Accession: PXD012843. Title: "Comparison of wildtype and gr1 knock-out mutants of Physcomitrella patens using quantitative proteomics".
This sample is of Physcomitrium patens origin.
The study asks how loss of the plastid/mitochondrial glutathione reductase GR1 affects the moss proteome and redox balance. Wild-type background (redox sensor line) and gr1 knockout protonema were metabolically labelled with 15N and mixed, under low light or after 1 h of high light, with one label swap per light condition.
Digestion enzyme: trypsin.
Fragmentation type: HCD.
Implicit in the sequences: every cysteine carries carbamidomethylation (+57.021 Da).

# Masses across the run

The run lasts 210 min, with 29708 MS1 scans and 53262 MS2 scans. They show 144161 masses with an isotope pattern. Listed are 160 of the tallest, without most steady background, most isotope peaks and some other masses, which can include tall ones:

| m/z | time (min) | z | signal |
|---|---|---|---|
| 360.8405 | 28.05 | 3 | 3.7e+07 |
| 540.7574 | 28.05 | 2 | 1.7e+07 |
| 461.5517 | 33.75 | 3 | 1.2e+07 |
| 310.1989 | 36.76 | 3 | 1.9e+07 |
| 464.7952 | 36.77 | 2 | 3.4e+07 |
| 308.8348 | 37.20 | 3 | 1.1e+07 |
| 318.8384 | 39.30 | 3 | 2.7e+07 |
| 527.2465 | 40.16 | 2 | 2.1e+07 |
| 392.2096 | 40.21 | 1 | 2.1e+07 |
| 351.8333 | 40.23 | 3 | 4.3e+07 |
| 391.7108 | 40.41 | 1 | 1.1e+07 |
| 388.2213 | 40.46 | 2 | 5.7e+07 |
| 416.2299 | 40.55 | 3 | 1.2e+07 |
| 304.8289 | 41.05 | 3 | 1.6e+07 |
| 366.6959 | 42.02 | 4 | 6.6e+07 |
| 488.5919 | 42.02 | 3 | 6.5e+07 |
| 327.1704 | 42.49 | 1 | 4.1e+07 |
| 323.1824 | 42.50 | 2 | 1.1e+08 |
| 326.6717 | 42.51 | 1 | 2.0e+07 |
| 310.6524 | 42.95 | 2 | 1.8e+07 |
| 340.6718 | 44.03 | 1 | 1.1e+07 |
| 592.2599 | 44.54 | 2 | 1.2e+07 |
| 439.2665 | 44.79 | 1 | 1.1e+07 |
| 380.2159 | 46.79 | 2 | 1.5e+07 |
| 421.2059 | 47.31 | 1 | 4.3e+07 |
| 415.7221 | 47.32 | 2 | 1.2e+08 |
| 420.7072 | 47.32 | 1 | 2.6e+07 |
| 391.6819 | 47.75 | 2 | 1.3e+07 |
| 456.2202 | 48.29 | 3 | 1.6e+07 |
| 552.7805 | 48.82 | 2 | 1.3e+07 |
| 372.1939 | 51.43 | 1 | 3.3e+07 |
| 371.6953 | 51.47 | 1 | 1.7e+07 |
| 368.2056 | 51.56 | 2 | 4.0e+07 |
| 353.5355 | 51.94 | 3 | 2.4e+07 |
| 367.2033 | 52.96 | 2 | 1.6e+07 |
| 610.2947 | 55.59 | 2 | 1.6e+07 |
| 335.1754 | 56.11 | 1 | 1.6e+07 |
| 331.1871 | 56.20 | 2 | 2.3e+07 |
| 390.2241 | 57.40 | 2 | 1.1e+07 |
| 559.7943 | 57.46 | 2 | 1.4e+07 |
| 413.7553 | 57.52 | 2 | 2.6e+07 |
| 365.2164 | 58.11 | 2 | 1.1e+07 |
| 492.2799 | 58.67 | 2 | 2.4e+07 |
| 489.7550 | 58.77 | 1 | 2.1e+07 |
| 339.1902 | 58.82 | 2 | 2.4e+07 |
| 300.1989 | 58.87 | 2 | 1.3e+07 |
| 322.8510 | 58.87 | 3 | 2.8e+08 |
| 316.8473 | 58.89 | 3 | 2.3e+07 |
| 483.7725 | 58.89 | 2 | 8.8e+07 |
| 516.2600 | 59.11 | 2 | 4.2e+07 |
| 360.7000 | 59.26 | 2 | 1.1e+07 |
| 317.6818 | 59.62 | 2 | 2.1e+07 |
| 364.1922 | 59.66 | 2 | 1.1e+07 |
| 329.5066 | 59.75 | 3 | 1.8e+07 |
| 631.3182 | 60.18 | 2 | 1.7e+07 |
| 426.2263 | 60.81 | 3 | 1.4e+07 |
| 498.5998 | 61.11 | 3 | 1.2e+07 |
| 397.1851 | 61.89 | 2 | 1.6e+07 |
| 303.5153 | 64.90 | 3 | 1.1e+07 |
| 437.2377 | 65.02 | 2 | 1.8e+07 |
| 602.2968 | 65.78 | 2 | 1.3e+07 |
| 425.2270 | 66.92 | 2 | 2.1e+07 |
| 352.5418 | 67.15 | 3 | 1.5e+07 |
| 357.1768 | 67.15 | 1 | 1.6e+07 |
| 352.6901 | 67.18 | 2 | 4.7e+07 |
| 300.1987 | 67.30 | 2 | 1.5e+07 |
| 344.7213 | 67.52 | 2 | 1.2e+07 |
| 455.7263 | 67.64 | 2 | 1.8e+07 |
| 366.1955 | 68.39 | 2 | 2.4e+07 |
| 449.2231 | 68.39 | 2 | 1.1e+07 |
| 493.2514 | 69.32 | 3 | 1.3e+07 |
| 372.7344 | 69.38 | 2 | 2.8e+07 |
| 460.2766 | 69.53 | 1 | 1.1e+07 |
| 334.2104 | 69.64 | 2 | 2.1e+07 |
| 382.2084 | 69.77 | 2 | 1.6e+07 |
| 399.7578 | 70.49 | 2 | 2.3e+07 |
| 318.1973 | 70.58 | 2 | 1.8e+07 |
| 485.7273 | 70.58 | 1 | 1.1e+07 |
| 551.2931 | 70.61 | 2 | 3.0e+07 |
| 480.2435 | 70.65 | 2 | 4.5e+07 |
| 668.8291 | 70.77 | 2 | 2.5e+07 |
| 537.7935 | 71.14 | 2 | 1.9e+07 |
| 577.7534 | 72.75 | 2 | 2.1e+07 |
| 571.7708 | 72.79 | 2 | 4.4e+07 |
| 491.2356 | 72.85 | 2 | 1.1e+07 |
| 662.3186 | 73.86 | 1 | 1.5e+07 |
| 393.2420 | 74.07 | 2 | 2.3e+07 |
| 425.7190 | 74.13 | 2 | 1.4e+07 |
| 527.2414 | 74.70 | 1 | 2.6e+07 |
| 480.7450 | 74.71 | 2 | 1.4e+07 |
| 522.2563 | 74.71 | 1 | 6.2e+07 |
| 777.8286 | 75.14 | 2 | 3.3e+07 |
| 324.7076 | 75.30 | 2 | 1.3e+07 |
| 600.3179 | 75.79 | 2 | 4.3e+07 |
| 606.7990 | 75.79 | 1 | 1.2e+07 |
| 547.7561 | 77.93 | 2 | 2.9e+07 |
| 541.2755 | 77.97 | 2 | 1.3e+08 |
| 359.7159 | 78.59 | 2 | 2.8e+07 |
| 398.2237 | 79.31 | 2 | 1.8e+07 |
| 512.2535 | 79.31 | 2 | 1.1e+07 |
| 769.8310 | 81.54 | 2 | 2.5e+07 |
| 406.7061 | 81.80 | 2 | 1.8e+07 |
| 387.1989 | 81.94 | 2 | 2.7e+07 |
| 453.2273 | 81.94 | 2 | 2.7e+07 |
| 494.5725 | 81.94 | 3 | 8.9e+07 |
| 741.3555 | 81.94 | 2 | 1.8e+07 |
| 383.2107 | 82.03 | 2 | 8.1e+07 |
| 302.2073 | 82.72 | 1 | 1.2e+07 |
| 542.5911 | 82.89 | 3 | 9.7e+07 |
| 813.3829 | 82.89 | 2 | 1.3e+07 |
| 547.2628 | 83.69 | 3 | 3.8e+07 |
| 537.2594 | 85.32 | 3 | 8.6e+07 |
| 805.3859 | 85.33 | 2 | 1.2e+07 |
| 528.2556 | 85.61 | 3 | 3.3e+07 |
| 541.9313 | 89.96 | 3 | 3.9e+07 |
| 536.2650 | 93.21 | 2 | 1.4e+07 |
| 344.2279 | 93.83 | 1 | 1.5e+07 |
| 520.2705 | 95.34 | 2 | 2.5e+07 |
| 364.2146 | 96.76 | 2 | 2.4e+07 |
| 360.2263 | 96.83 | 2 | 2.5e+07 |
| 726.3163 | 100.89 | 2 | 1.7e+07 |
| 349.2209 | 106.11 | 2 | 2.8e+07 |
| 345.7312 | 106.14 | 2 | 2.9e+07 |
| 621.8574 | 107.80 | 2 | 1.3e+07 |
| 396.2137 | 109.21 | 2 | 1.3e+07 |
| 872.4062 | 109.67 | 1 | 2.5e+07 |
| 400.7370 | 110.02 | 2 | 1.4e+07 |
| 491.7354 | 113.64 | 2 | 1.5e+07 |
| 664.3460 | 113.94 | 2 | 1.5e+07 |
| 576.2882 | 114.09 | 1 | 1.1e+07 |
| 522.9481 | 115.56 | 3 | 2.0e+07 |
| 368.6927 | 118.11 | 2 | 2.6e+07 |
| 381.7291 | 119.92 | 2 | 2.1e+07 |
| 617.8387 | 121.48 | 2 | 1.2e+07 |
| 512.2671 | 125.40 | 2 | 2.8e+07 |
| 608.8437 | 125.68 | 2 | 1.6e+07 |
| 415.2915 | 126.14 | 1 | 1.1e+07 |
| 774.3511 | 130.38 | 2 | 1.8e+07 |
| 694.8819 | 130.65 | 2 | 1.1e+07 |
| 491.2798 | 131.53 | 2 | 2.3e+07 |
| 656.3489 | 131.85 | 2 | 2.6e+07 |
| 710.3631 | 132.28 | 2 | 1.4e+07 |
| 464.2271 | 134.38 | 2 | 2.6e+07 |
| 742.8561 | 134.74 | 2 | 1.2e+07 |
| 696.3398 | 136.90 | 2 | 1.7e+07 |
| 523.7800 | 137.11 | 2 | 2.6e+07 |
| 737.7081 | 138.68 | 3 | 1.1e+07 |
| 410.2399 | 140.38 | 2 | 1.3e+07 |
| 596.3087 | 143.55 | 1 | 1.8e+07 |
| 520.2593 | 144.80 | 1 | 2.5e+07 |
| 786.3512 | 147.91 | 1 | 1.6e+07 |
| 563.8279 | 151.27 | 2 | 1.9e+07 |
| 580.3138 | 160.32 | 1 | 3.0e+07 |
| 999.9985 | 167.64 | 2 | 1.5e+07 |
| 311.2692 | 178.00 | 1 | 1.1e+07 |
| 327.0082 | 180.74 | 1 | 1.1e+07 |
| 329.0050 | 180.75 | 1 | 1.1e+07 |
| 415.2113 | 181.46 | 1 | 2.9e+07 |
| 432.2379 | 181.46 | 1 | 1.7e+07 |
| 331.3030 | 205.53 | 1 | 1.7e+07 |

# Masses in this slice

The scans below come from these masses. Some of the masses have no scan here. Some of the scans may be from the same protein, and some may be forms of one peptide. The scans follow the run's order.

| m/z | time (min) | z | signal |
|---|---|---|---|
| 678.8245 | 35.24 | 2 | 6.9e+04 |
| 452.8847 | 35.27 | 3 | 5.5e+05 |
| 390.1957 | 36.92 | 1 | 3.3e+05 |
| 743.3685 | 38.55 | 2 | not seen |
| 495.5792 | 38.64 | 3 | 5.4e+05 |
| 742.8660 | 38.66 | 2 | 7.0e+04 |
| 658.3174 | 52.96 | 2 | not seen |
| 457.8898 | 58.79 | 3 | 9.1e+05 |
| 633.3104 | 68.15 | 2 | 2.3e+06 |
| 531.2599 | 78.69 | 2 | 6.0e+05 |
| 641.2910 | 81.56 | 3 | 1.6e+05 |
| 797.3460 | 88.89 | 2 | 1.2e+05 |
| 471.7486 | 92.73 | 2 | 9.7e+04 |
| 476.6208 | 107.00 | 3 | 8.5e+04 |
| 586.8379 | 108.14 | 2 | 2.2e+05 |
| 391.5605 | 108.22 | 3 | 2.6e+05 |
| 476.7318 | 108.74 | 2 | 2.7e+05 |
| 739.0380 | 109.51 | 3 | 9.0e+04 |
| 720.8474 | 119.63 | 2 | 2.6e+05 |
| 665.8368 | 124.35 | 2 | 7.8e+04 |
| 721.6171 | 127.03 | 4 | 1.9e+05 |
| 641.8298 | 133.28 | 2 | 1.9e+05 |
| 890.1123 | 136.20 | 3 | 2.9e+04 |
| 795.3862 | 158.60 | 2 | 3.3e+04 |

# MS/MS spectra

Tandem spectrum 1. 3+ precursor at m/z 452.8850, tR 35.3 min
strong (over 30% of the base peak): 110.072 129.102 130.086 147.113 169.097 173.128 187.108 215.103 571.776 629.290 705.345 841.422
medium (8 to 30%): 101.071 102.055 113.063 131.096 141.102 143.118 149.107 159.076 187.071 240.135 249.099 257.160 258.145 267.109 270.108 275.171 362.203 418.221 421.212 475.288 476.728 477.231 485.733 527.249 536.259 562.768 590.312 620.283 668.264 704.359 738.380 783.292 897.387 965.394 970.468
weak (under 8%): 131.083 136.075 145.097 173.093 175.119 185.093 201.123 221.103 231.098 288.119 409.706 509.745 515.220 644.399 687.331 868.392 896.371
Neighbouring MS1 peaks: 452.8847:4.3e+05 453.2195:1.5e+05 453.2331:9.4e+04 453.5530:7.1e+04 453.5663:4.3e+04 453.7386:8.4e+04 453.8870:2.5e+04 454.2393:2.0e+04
Suggested sequence: VDATEHNDLSQK
Estimated probability: 0.99
From: Protein disulfide-isomerase (LOC112288618, Q8LSK4)
Fragment assignments: 147.11 is y1+; 275.17 is y2+; 362.20 is y3+; 475.29 is y4+; 590.31 is y5+; 704.36 is y6+; 841.42 is y7+; 421.21 is y7++; 970.47 is y8+; 485.73 is y8++; 536.26 is y9++; 571.78 is y10++; 629.29 is y11++; 215.10 is b2+; 129.10 is y1-H2O+; 130.09 is y1-NH3+; 257.16 is y2-H2O+; 173.09 is y3-NH3++; 687.33 is y6-NH3+; 476.73 is y8-H2O++; 527.25 is y9-H2O++; 562.77 is y10-H2O++; 620.28 is y11-H2O++; 187.11 is a2+; 258.15 is a3+; 159.08 is int. DA-CO; 173.13 is int. LS-CO; 187.07 is int. DA; 201.12 is int. LS; 231.10 is int. TE; 249.10 is int. EH-H2O; 267.11 is int. EH; 270.11 is int. DAT-H2O; 288.12 is int. DAT; 101.07 is imm(Q); 102.06 is imm(E); 110.07 is imm(H); 477.23 is y8-H2O++ 13C

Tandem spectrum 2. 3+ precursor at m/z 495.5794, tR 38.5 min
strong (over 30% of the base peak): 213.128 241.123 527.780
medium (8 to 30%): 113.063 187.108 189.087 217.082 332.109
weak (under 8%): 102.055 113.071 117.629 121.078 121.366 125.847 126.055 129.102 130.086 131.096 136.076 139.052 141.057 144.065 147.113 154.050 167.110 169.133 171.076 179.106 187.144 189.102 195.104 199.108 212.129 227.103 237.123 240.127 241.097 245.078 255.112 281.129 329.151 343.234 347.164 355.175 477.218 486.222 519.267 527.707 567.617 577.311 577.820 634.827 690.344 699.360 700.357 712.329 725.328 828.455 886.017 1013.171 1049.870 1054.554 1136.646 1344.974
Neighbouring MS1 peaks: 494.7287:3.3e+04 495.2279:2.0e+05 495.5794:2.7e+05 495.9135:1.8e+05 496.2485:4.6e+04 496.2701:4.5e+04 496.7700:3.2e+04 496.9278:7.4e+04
Suggested sequence: SEDVPEKNNEPVK
Estimated probability: 0.99
From: Protein disulfide-isomerase (LOC112288618, Q8LSK4)
Fragment assignments: 147.11 is y1+; 343.23 is y3+; 700.36 is y6+; 828.46 is y7+; 1054.55 is y9+; 527.78 is y9++; 577.31 is y10++; 634.83 is y11++; 217.08 is b2+; 332.11 is b3+; 129.10 is y1-H2O+; 130.09 is y1-NH3+; 519.27 is y9-NH3++; 690.34 is y12-H2O++; 189.09 is a2+; 712.33 is int. PEKNNE; 102.06 is imm(E)

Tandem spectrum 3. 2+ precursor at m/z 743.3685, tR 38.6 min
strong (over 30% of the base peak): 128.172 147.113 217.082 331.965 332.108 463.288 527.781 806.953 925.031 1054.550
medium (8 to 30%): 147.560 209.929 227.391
Suggested sequence: SEDVPEKNNEPVK as its M+1 isotope
Estimated probability: 0.85
Other possibilities: other - 0.15
From: Protein disulfide-isomerase (LOC112288618, Q8LSK4)
Fragment assignments: 147.11 is y1+; 1054.55 is y9+; 527.78 is y9++; 217.08 is b2+; 332.11 is b3+

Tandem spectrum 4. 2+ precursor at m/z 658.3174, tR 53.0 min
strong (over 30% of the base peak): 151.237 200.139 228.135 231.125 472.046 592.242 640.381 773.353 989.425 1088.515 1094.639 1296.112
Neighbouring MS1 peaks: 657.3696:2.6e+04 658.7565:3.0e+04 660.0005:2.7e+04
Suggested sequence: NLVESN[Deamidated]GQNPSR
Estimated probability: 0.55
Other possibilities: NLVESNGQN[Deamidated]PSR - 0.10; NLVESNGQ[Deamidated]NPSR - 0.05; other - 0.30
Same sequence; the site is what is uncertain.
From: Protein kinase domain-containing protein (LOC112272735, A0A7I4BJF5), if the peptide is right
Fragment assignments for the first candidate: 773.35 is y7+; 989.43 is y9+; 1088.52 is y10+; 228.14 is b2+; 200.14 is a2+

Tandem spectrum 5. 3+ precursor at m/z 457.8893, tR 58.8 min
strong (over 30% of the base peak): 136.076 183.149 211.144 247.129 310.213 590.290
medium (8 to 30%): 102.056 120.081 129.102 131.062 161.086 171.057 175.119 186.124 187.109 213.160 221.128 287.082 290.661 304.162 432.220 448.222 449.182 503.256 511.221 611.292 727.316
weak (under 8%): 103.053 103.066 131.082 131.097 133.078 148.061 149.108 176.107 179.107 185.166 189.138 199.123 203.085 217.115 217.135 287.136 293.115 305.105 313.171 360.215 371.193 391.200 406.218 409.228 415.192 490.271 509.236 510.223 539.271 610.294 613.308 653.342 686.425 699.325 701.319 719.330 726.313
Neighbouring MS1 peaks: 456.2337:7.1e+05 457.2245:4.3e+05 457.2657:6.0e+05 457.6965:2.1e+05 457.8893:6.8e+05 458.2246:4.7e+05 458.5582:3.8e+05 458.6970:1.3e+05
Suggested sequence: FKDVYESAQER
Estimated probability: 0.99
From: RanBD1 domain-containing protein (LOC112280360, A0A2K1KUM8)
Fragment assignments: 175.12 is y1+; 304.16 is y2+; 432.22 is y3+; 503.26 is y4+; 590.29 is y5+; 719.33 is y6+; 391.20 is b3+; 490.27 is b4+; 287.14 is y2-NH3+; 415.19 is y3-NH3+; 701.32 is y6-H2O+; 102.06 is imm(E); 120.08 is imm(F); 136.08 is imm(Y)

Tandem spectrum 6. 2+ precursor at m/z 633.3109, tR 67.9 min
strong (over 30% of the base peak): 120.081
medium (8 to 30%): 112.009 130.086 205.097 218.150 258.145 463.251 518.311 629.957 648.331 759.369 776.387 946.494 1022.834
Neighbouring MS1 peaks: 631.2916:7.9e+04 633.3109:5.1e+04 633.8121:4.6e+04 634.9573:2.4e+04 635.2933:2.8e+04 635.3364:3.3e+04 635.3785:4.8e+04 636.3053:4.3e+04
Suggested sequence: FGDGLQNAGSTAK
Estimated probability: 0.99
From: Uncharacterized protein (LOC112272658, A0A2K1IX92)
Fragment assignments: 218.15 is y2+; 463.25 is y5+; 648.33 is y7+; 776.39 is y8+; 946.49 is y10+; 205.10 is b2+; 130.09 is y1-NH3+; 759.37 is y8-NH3+; 120.08 is imm(F)

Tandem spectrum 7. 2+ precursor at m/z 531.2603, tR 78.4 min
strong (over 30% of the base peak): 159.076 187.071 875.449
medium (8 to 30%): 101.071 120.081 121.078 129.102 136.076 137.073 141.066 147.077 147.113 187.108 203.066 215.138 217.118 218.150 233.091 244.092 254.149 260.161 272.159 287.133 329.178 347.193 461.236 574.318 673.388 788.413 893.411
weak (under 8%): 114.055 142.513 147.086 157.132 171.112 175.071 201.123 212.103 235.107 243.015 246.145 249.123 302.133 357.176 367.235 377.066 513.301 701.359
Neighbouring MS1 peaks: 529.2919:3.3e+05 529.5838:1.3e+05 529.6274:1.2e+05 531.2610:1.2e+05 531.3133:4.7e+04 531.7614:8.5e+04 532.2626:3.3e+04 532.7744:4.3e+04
Suggested sequence: DASDVINEAK
Estimated probability: 0.99
From: Uncharacterized protein (LOC112272658, A0A2K1IX92)
Fragment assignments: 147.11 is y1+; 218.15 is y2+; 347.19 is y3+; 461.24 is y4+; 574.32 is y5+; 673.39 is y6+; 788.41 is y7+; 875.45 is y8+; 187.07 is b2+; 129.10 is y1-H2O+; 201.12 is y2-NH3+; 329.18 is y3-H2O+; 159.08 is a2+; 175.07 is int. SD-CO; 203.07 is int. SD; 244.09 is int. NE; 302.13 is int. SDV; 357.18 is int. INE

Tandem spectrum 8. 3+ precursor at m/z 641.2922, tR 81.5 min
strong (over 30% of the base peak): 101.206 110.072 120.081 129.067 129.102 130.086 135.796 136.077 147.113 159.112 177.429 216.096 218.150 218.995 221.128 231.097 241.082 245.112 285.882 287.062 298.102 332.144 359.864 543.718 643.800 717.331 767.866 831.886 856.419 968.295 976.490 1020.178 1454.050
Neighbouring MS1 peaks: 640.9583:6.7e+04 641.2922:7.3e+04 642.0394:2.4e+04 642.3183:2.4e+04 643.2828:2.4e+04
Suggested sequence: EEGATFYM[Oxidation]TDDKEVAAK as its M+1 isotope
Estimated probability: 0.90
From: Protein disulfide-isomerase (LOC112288618, Q8LSK4)
Fragment assignments: 147.11 is y1+; 218.15 is y2+; 976.49 is y9+; 643.80 is y11++; 717.33 is y12++; 767.87 is y13++; 831.89 is y15++; 129.10 is y1-H2O+; 130.09 is y1-NH3+; 241.08 is b2-H2O+; 298.10 is b3-H2O+; 231.10 is a2+; 129.07 is int. GA; 120.08 is imm(F); 136.08 is imm(Y)

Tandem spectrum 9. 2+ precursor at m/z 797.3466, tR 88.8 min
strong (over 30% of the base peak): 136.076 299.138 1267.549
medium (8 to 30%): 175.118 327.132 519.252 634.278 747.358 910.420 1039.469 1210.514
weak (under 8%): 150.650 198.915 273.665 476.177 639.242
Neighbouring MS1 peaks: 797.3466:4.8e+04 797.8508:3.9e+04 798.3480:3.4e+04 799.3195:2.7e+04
Suggested sequence: YYGGNEYIDQSER
Estimated probability: 0.99
From: Serine hydroxymethyltransferase (LOC112290357, A0A2K1JKC8)
Fragment assignments: 175.12 is y1+; 519.25 is y4+; 634.28 is y5+; 747.36 is y6+; 910.42 is y7+; 1039.47 is y8+; 1210.51 is y10+; 1267.55 is y11+; 327.13 is b2+; 299.14 is a2+; 136.08 is imm(Y)

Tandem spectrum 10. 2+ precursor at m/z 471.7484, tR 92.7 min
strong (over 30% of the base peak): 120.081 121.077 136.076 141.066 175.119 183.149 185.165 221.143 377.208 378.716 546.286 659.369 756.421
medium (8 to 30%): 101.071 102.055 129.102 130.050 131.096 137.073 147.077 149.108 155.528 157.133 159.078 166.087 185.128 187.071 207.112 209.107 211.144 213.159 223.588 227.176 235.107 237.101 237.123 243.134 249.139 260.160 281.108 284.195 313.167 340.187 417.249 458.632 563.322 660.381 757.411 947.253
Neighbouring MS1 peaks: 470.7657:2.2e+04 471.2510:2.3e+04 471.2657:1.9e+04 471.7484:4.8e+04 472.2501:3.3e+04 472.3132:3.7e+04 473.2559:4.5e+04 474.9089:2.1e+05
Suggested sequence: ADPLELER
Estimated probability: 0.99
From: Protein kinase domain-containing protein (LOC112272735, A0A7I4BJF5)
Fragment assignments: 175.12 is y1+; 546.29 is y4+; 659.37 is y5+; 756.42 is y6+; 378.72 is y6++; 187.07 is b2+; 159.08 is a2+; 340.19 is int. PLE; 102.06 is imm(E)

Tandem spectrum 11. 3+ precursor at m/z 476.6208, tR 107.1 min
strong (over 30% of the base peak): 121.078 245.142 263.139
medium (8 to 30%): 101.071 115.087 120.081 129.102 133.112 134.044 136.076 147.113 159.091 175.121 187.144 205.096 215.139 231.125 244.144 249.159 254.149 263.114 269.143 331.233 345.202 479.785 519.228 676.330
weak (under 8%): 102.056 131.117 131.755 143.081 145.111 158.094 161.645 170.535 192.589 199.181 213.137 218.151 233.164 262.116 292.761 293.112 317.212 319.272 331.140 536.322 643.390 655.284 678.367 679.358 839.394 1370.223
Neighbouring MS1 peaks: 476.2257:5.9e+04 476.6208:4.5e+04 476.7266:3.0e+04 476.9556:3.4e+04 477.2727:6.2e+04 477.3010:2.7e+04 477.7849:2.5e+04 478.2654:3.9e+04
Suggested sequence: AATLLKDEGVVLAK
Estimated probability: 0.90
From: Protein disulfide-isomerase (LOC112288618, Q8LSK4)
Fragment assignments: 147.11 is y1+; 218.15 is y2+; 331.23 is y3+; 479.79 is y9++; 536.32 is y10++; 643.39 is y12++; 143.08 is b2+; 129.10 is y1-H2O+; 115.09 is a2+; 102.06 is imm(E)

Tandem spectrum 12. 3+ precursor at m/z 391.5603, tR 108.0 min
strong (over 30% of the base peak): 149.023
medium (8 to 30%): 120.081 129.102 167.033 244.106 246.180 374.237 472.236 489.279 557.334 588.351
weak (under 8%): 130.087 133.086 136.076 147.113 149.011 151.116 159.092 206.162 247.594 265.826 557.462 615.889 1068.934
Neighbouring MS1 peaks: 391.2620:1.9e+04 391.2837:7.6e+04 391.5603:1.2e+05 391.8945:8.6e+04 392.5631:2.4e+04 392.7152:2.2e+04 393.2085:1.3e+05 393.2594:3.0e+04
Suggested sequence: KVDEIVGWVK
Estimated probability: 0.99
From: Protein disulfide-isomerase (LOC112288618, Q8LSK4)
Fragment assignments: 147.11 is y1+; 246.18 is y2+; 489.28 is y4+; 588.35 is y5+; 472.24 is b4+; 129.10 is y1-H2O+; 130.09 is y1-NH3+; 159.09 is imm(W)

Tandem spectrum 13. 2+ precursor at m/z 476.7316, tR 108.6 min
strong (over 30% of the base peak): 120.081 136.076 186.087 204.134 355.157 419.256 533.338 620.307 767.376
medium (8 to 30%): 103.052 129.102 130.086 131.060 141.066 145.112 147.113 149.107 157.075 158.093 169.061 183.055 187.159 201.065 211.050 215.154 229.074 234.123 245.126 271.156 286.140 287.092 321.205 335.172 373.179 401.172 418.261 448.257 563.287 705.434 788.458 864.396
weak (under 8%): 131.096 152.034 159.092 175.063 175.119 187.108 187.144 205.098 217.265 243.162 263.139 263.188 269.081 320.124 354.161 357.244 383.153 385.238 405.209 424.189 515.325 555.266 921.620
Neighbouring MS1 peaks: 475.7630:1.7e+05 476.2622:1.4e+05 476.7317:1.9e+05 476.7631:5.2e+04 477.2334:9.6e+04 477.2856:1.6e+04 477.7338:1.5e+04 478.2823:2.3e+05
Suggested sequence: ANFGDLMGK
Estimated probability: 0.99
From: Uncharacterized protein (LOC112272658, A0A2K1IX92)
Fragment assignments: 147.11 is y1+; 204.13 is y2+; 335.17 is y3+; 448.26 is y4+; 563.29 is y5+; 620.31 is y6+; 767.38 is y7+; 186.09 is b2+; 129.10 is y1-H2O+; 130.09 is y1-NH3+; 187.11 is y2-NH3+; 864.40 is y8-NH3+; 169.06 is b2-NH3+; 158.09 is a2+; 286.14 is int. GDL; 320.12 is int. FGD; 120.08 is imm(F)

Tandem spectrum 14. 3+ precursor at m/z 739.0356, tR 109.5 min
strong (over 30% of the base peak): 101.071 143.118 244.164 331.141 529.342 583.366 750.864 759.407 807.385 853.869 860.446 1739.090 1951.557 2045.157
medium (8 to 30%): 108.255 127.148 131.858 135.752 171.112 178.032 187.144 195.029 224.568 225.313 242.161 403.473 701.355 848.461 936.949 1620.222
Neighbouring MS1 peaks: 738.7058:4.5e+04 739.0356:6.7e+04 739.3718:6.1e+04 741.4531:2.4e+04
Suggested sequence: unidentified

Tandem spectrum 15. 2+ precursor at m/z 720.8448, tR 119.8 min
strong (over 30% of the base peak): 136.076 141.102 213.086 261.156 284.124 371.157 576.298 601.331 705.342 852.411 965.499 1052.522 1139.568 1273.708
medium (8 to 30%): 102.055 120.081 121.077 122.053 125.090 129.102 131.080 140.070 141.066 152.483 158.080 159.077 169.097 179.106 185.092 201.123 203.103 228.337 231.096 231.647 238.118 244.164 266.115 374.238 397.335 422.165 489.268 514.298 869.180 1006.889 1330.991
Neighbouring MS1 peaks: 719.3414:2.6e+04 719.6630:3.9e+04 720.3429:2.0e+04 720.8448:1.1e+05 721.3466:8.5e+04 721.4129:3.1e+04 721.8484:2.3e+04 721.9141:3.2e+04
Suggested sequence: ETASSIFESDINK
Estimated probability: 0.99
From: Protein disulfide-isomerase (LOC112288618, Q8LSK4)
Fragment assignments: 261.16 is y2+; 374.24 is y3+; 489.27 is y4+; 576.30 is y5+; 705.34 is y6+; 852.41 is y7+; 965.50 is y8+; 1052.52 is y9+; 1139.57 is y10+; 231.10 is b2+; 129.10 is y1-H2O+; 213.09 is b2-H2O+; 284.12 is b3-H2O+; 371.16 is b4-H2O+; 102.06 is a1+; 203.10 is a2+; 131.08 is int. AS-CO; 141.07 is int. AS-H2O; 159.08 is int. AS; 201.12 is int. SI; 120.08 is imm(F)

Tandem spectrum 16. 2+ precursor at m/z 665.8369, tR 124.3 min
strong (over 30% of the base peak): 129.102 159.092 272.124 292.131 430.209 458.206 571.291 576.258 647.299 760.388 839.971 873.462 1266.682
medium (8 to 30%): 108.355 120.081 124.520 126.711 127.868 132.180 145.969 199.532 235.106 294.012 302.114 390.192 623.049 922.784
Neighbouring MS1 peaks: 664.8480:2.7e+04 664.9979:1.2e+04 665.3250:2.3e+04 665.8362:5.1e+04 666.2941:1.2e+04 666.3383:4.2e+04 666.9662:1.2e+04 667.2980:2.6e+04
Suggested sequence: VGDWIIAGENEK
Estimated probability: 0.99
From: Protein kinase domain-containing protein (LOC112272735, A0A7I4BJF5)
Fragment assignments: 390.19 is y3+; 576.26 is y5+; 647.30 is y6+; 760.39 is y7+; 873.46 is y8+; 272.12 is b3+; 458.21 is b4+; 571.29 is b5+; 129.10 is a2+; 430.21 is a4+; 302.11 is int. DW; 159.09 is imm(W)

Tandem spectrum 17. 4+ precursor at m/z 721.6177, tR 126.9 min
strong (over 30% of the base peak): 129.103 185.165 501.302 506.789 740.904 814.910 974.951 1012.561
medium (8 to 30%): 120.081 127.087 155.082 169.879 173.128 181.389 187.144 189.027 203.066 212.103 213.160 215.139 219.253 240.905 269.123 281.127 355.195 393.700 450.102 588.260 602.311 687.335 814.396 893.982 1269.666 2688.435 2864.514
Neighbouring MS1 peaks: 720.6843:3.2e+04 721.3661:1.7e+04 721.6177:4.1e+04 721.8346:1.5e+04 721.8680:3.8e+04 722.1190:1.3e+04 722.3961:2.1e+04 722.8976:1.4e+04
Suggested sequence: SKADDAVSDANTNLPNGSLPDVSLPEKK as its M+1 isotope
Estimated probability: 0.55
Other possibilities: other - 0.45
From: Uncharacterized protein (LOC112272658, A0A2K1IX92), if the peptide is right
Fragment assignments: 501.30 is y4+; 1012.56 is y9+; 506.79 is y9++; 740.90 is y14++; 588.26 is b6+; 687.34 is b7+; 129.10 is y1-H2O+; 269.12 is int. PNG; 355.20 is int. PEK

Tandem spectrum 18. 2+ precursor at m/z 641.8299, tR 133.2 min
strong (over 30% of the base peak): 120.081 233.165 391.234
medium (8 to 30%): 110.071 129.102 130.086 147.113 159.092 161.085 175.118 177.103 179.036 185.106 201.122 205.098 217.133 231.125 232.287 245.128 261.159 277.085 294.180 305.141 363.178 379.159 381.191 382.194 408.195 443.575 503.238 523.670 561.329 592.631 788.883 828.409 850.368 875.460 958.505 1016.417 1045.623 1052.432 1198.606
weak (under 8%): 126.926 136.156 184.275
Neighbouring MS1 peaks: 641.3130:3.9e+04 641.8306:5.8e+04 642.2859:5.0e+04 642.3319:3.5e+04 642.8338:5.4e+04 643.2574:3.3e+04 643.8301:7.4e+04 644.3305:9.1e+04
Suggested sequence: FLM[Oxidation]ENAGIPFK
Estimated probability: 0.99
From: Protein disulfide-isomerase (LOC112288618, Q8LSK4)
Fragment assignments: 147.11 is y1+; 294.18 is y2+; 391.23 is y3+; 875.46 is y8+; 261.16 is b2+; 408.20 is b3+; 129.10 is y1-H2O+; 130.09 is y1-NH3+; 503.24 is y9-NH3++; 233.17 is a2+; 217.13 is int. PF-CO; 245.13 is int. PF; 277.09 is int. M[Oxidation]E; 120.08 is imm(F)

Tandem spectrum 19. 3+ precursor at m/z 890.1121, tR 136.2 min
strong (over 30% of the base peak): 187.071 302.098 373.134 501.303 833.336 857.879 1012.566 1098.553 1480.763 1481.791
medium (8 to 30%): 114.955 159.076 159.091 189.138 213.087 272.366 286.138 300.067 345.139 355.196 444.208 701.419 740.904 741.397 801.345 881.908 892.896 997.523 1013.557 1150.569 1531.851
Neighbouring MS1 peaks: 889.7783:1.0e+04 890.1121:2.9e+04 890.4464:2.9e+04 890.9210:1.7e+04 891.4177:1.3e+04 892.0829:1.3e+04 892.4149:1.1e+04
Suggested sequence: ADDAVSDANTNLPNGSLPDVSLPEKK as its M+1 isotope
Estimated probability: 0.90
From: Uncharacterized protein (LOC112272658, A0A2K1IX92)
Fragment assignments: 501.30 is y4+; 701.42 is y6+; 1012.57 is y9+; 740.90 is y14++; 997.52 is y19++; 1098.55 is y21++; 187.07 is b2+; 302.10 is b3+; 373.13 is b4+; 159.08 is a2+; 345.14 is a4+; 213.09 is int. PD; 286.14 is int. DAV; 355.20 is int. PEK

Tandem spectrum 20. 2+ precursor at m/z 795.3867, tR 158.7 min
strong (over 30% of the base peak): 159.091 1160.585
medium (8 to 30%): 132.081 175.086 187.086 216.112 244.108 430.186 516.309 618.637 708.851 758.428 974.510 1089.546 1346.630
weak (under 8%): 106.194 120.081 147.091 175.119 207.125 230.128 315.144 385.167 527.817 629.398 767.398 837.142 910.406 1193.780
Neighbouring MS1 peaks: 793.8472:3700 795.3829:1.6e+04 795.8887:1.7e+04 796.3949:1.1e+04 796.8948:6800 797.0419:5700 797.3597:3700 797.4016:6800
Suggested sequence: GWWADSEEIEVIR
Estimated probability: 0.99
From: Protein kinase domain-containing protein (LOC112272735, A0A7I4BJF5)
Fragment assignments: 175.12 is y1+; 516.31 is y4+; 629.40 is y5+; 758.43 is y6+; 974.51 is y8+; 1089.55 is y9+; 1160.59 is y10+; 244.11 is b2+; 430.19 is b3+; 216.11 is a2+; 159.09 is imm(W)

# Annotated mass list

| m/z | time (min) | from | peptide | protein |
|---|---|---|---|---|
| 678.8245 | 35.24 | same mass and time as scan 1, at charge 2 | VDATEHNDLSQK | Protein disulfide-isomerase (Q8LSK4) |
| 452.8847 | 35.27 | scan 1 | VDATEHNDLSQK | Protein disulfide-isomerase (Q8LSK4) |
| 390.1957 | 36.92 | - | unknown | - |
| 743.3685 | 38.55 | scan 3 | SEDVPEKNNEPVK as its M+1 isotope | Protein disulfide-isomerase (Q8LSK4) |
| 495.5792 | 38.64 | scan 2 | SEDVPEKNNEPVK | Protein disulfide-isomerase (Q8LSK4) |
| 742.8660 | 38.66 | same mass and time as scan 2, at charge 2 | SEDVPEKNNEPVK | Protein disulfide-isomerase (Q8LSK4) |
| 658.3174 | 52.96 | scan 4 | NLVESN[Deamidated]GQNPSR (uncertain) | Protein kinase domain-containing protein (A0A7I4BJF5), if the peptide is right |
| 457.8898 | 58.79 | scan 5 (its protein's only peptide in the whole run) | FKDVYESAQER | RanBD1 domain-containing protein (A0A2K1KUM8) (rests on one peptide) |
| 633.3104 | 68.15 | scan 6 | FGDGLQNAGSTAK | Uncharacterized protein (A0A2K1IX92) |
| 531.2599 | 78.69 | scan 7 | DASDVINEAK | Uncharacterized protein (A0A2K1IX92) |
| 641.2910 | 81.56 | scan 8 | EEGATFYM[Oxidation]TDDKEVAAK as its M+1 isotope | Protein disulfide-isomerase (Q8LSK4) |
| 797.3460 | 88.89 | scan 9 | YYGGNEYIDQSER | Serine hydroxymethyltransferase (A0A2K1JKC8) |
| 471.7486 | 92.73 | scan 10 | ADPLELER | Protein kinase domain-containing protein (A0A7I4BJF5) |
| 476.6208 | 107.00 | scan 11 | AATLLKDEGVVLAK | Protein disulfide-isomerase (Q8LSK4) |
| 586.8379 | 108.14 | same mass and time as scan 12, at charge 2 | KVDEIVGWVK | Protein disulfide-isomerase (Q8LSK4) |
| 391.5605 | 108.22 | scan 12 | KVDEIVGWVK | Protein disulfide-isomerase (Q8LSK4) |
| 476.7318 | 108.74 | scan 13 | ANFGDLMGK | Uncharacterized protein (A0A2K1IX92) |
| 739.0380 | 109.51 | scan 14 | unknown | - |
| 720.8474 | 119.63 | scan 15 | ETASSIFESDINK | Protein disulfide-isomerase (Q8LSK4) |
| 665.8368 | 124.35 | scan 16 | VGDWIIAGENEK | Protein kinase domain-containing protein (A0A7I4BJF5) |
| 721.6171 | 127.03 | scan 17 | SKADDAVSDANTNLPNGSLPDVSLPEKK as its M+1 isotope (uncertain) | Uncharacterized protein (A0A2K1IX92), if the peptide is right |
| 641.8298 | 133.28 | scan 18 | FLM[Oxidation]ENAGIPFK | Protein disulfide-isomerase (Q8LSK4) |
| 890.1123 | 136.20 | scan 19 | ADDAVSDANTNLPNGSLPDVSLPEKK as its M+1 isotope | Uncharacterized protein (A0A2K1IX92) |
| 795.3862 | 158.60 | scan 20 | GWWADSEEIEVIR | Protein kinase domain-containing protein (A0A7I4BJF5) |

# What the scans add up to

- Scans 1, 2, 3, 8, 11, 12, 15 and 18: 7 peptides of Protein disulfide-isomerase (LOC112288618, Q8LSK4). These scans cover residues 69-94, 119-128, 177-193, 242-254, 353-365 and 465-475 of its 524 residues.
- Scans 6, 7, 13 and 19: 4 peptides of Uncharacterized protein (LOC112272658, A0A2K1IX92). These scans cover residues 127-139, 169-177, 201-210 and 248-273 of its 278 residues. Scan 17 may belong here too.
- Scans 10, 16 and 20: 3 peptides of Protein kinase domain-containing protein (LOC112272735, A0A7I4BJF5). These scans cover residues 328-339, 439-446 and 563-575 of its 685 residues. Scan 4 may belong here too.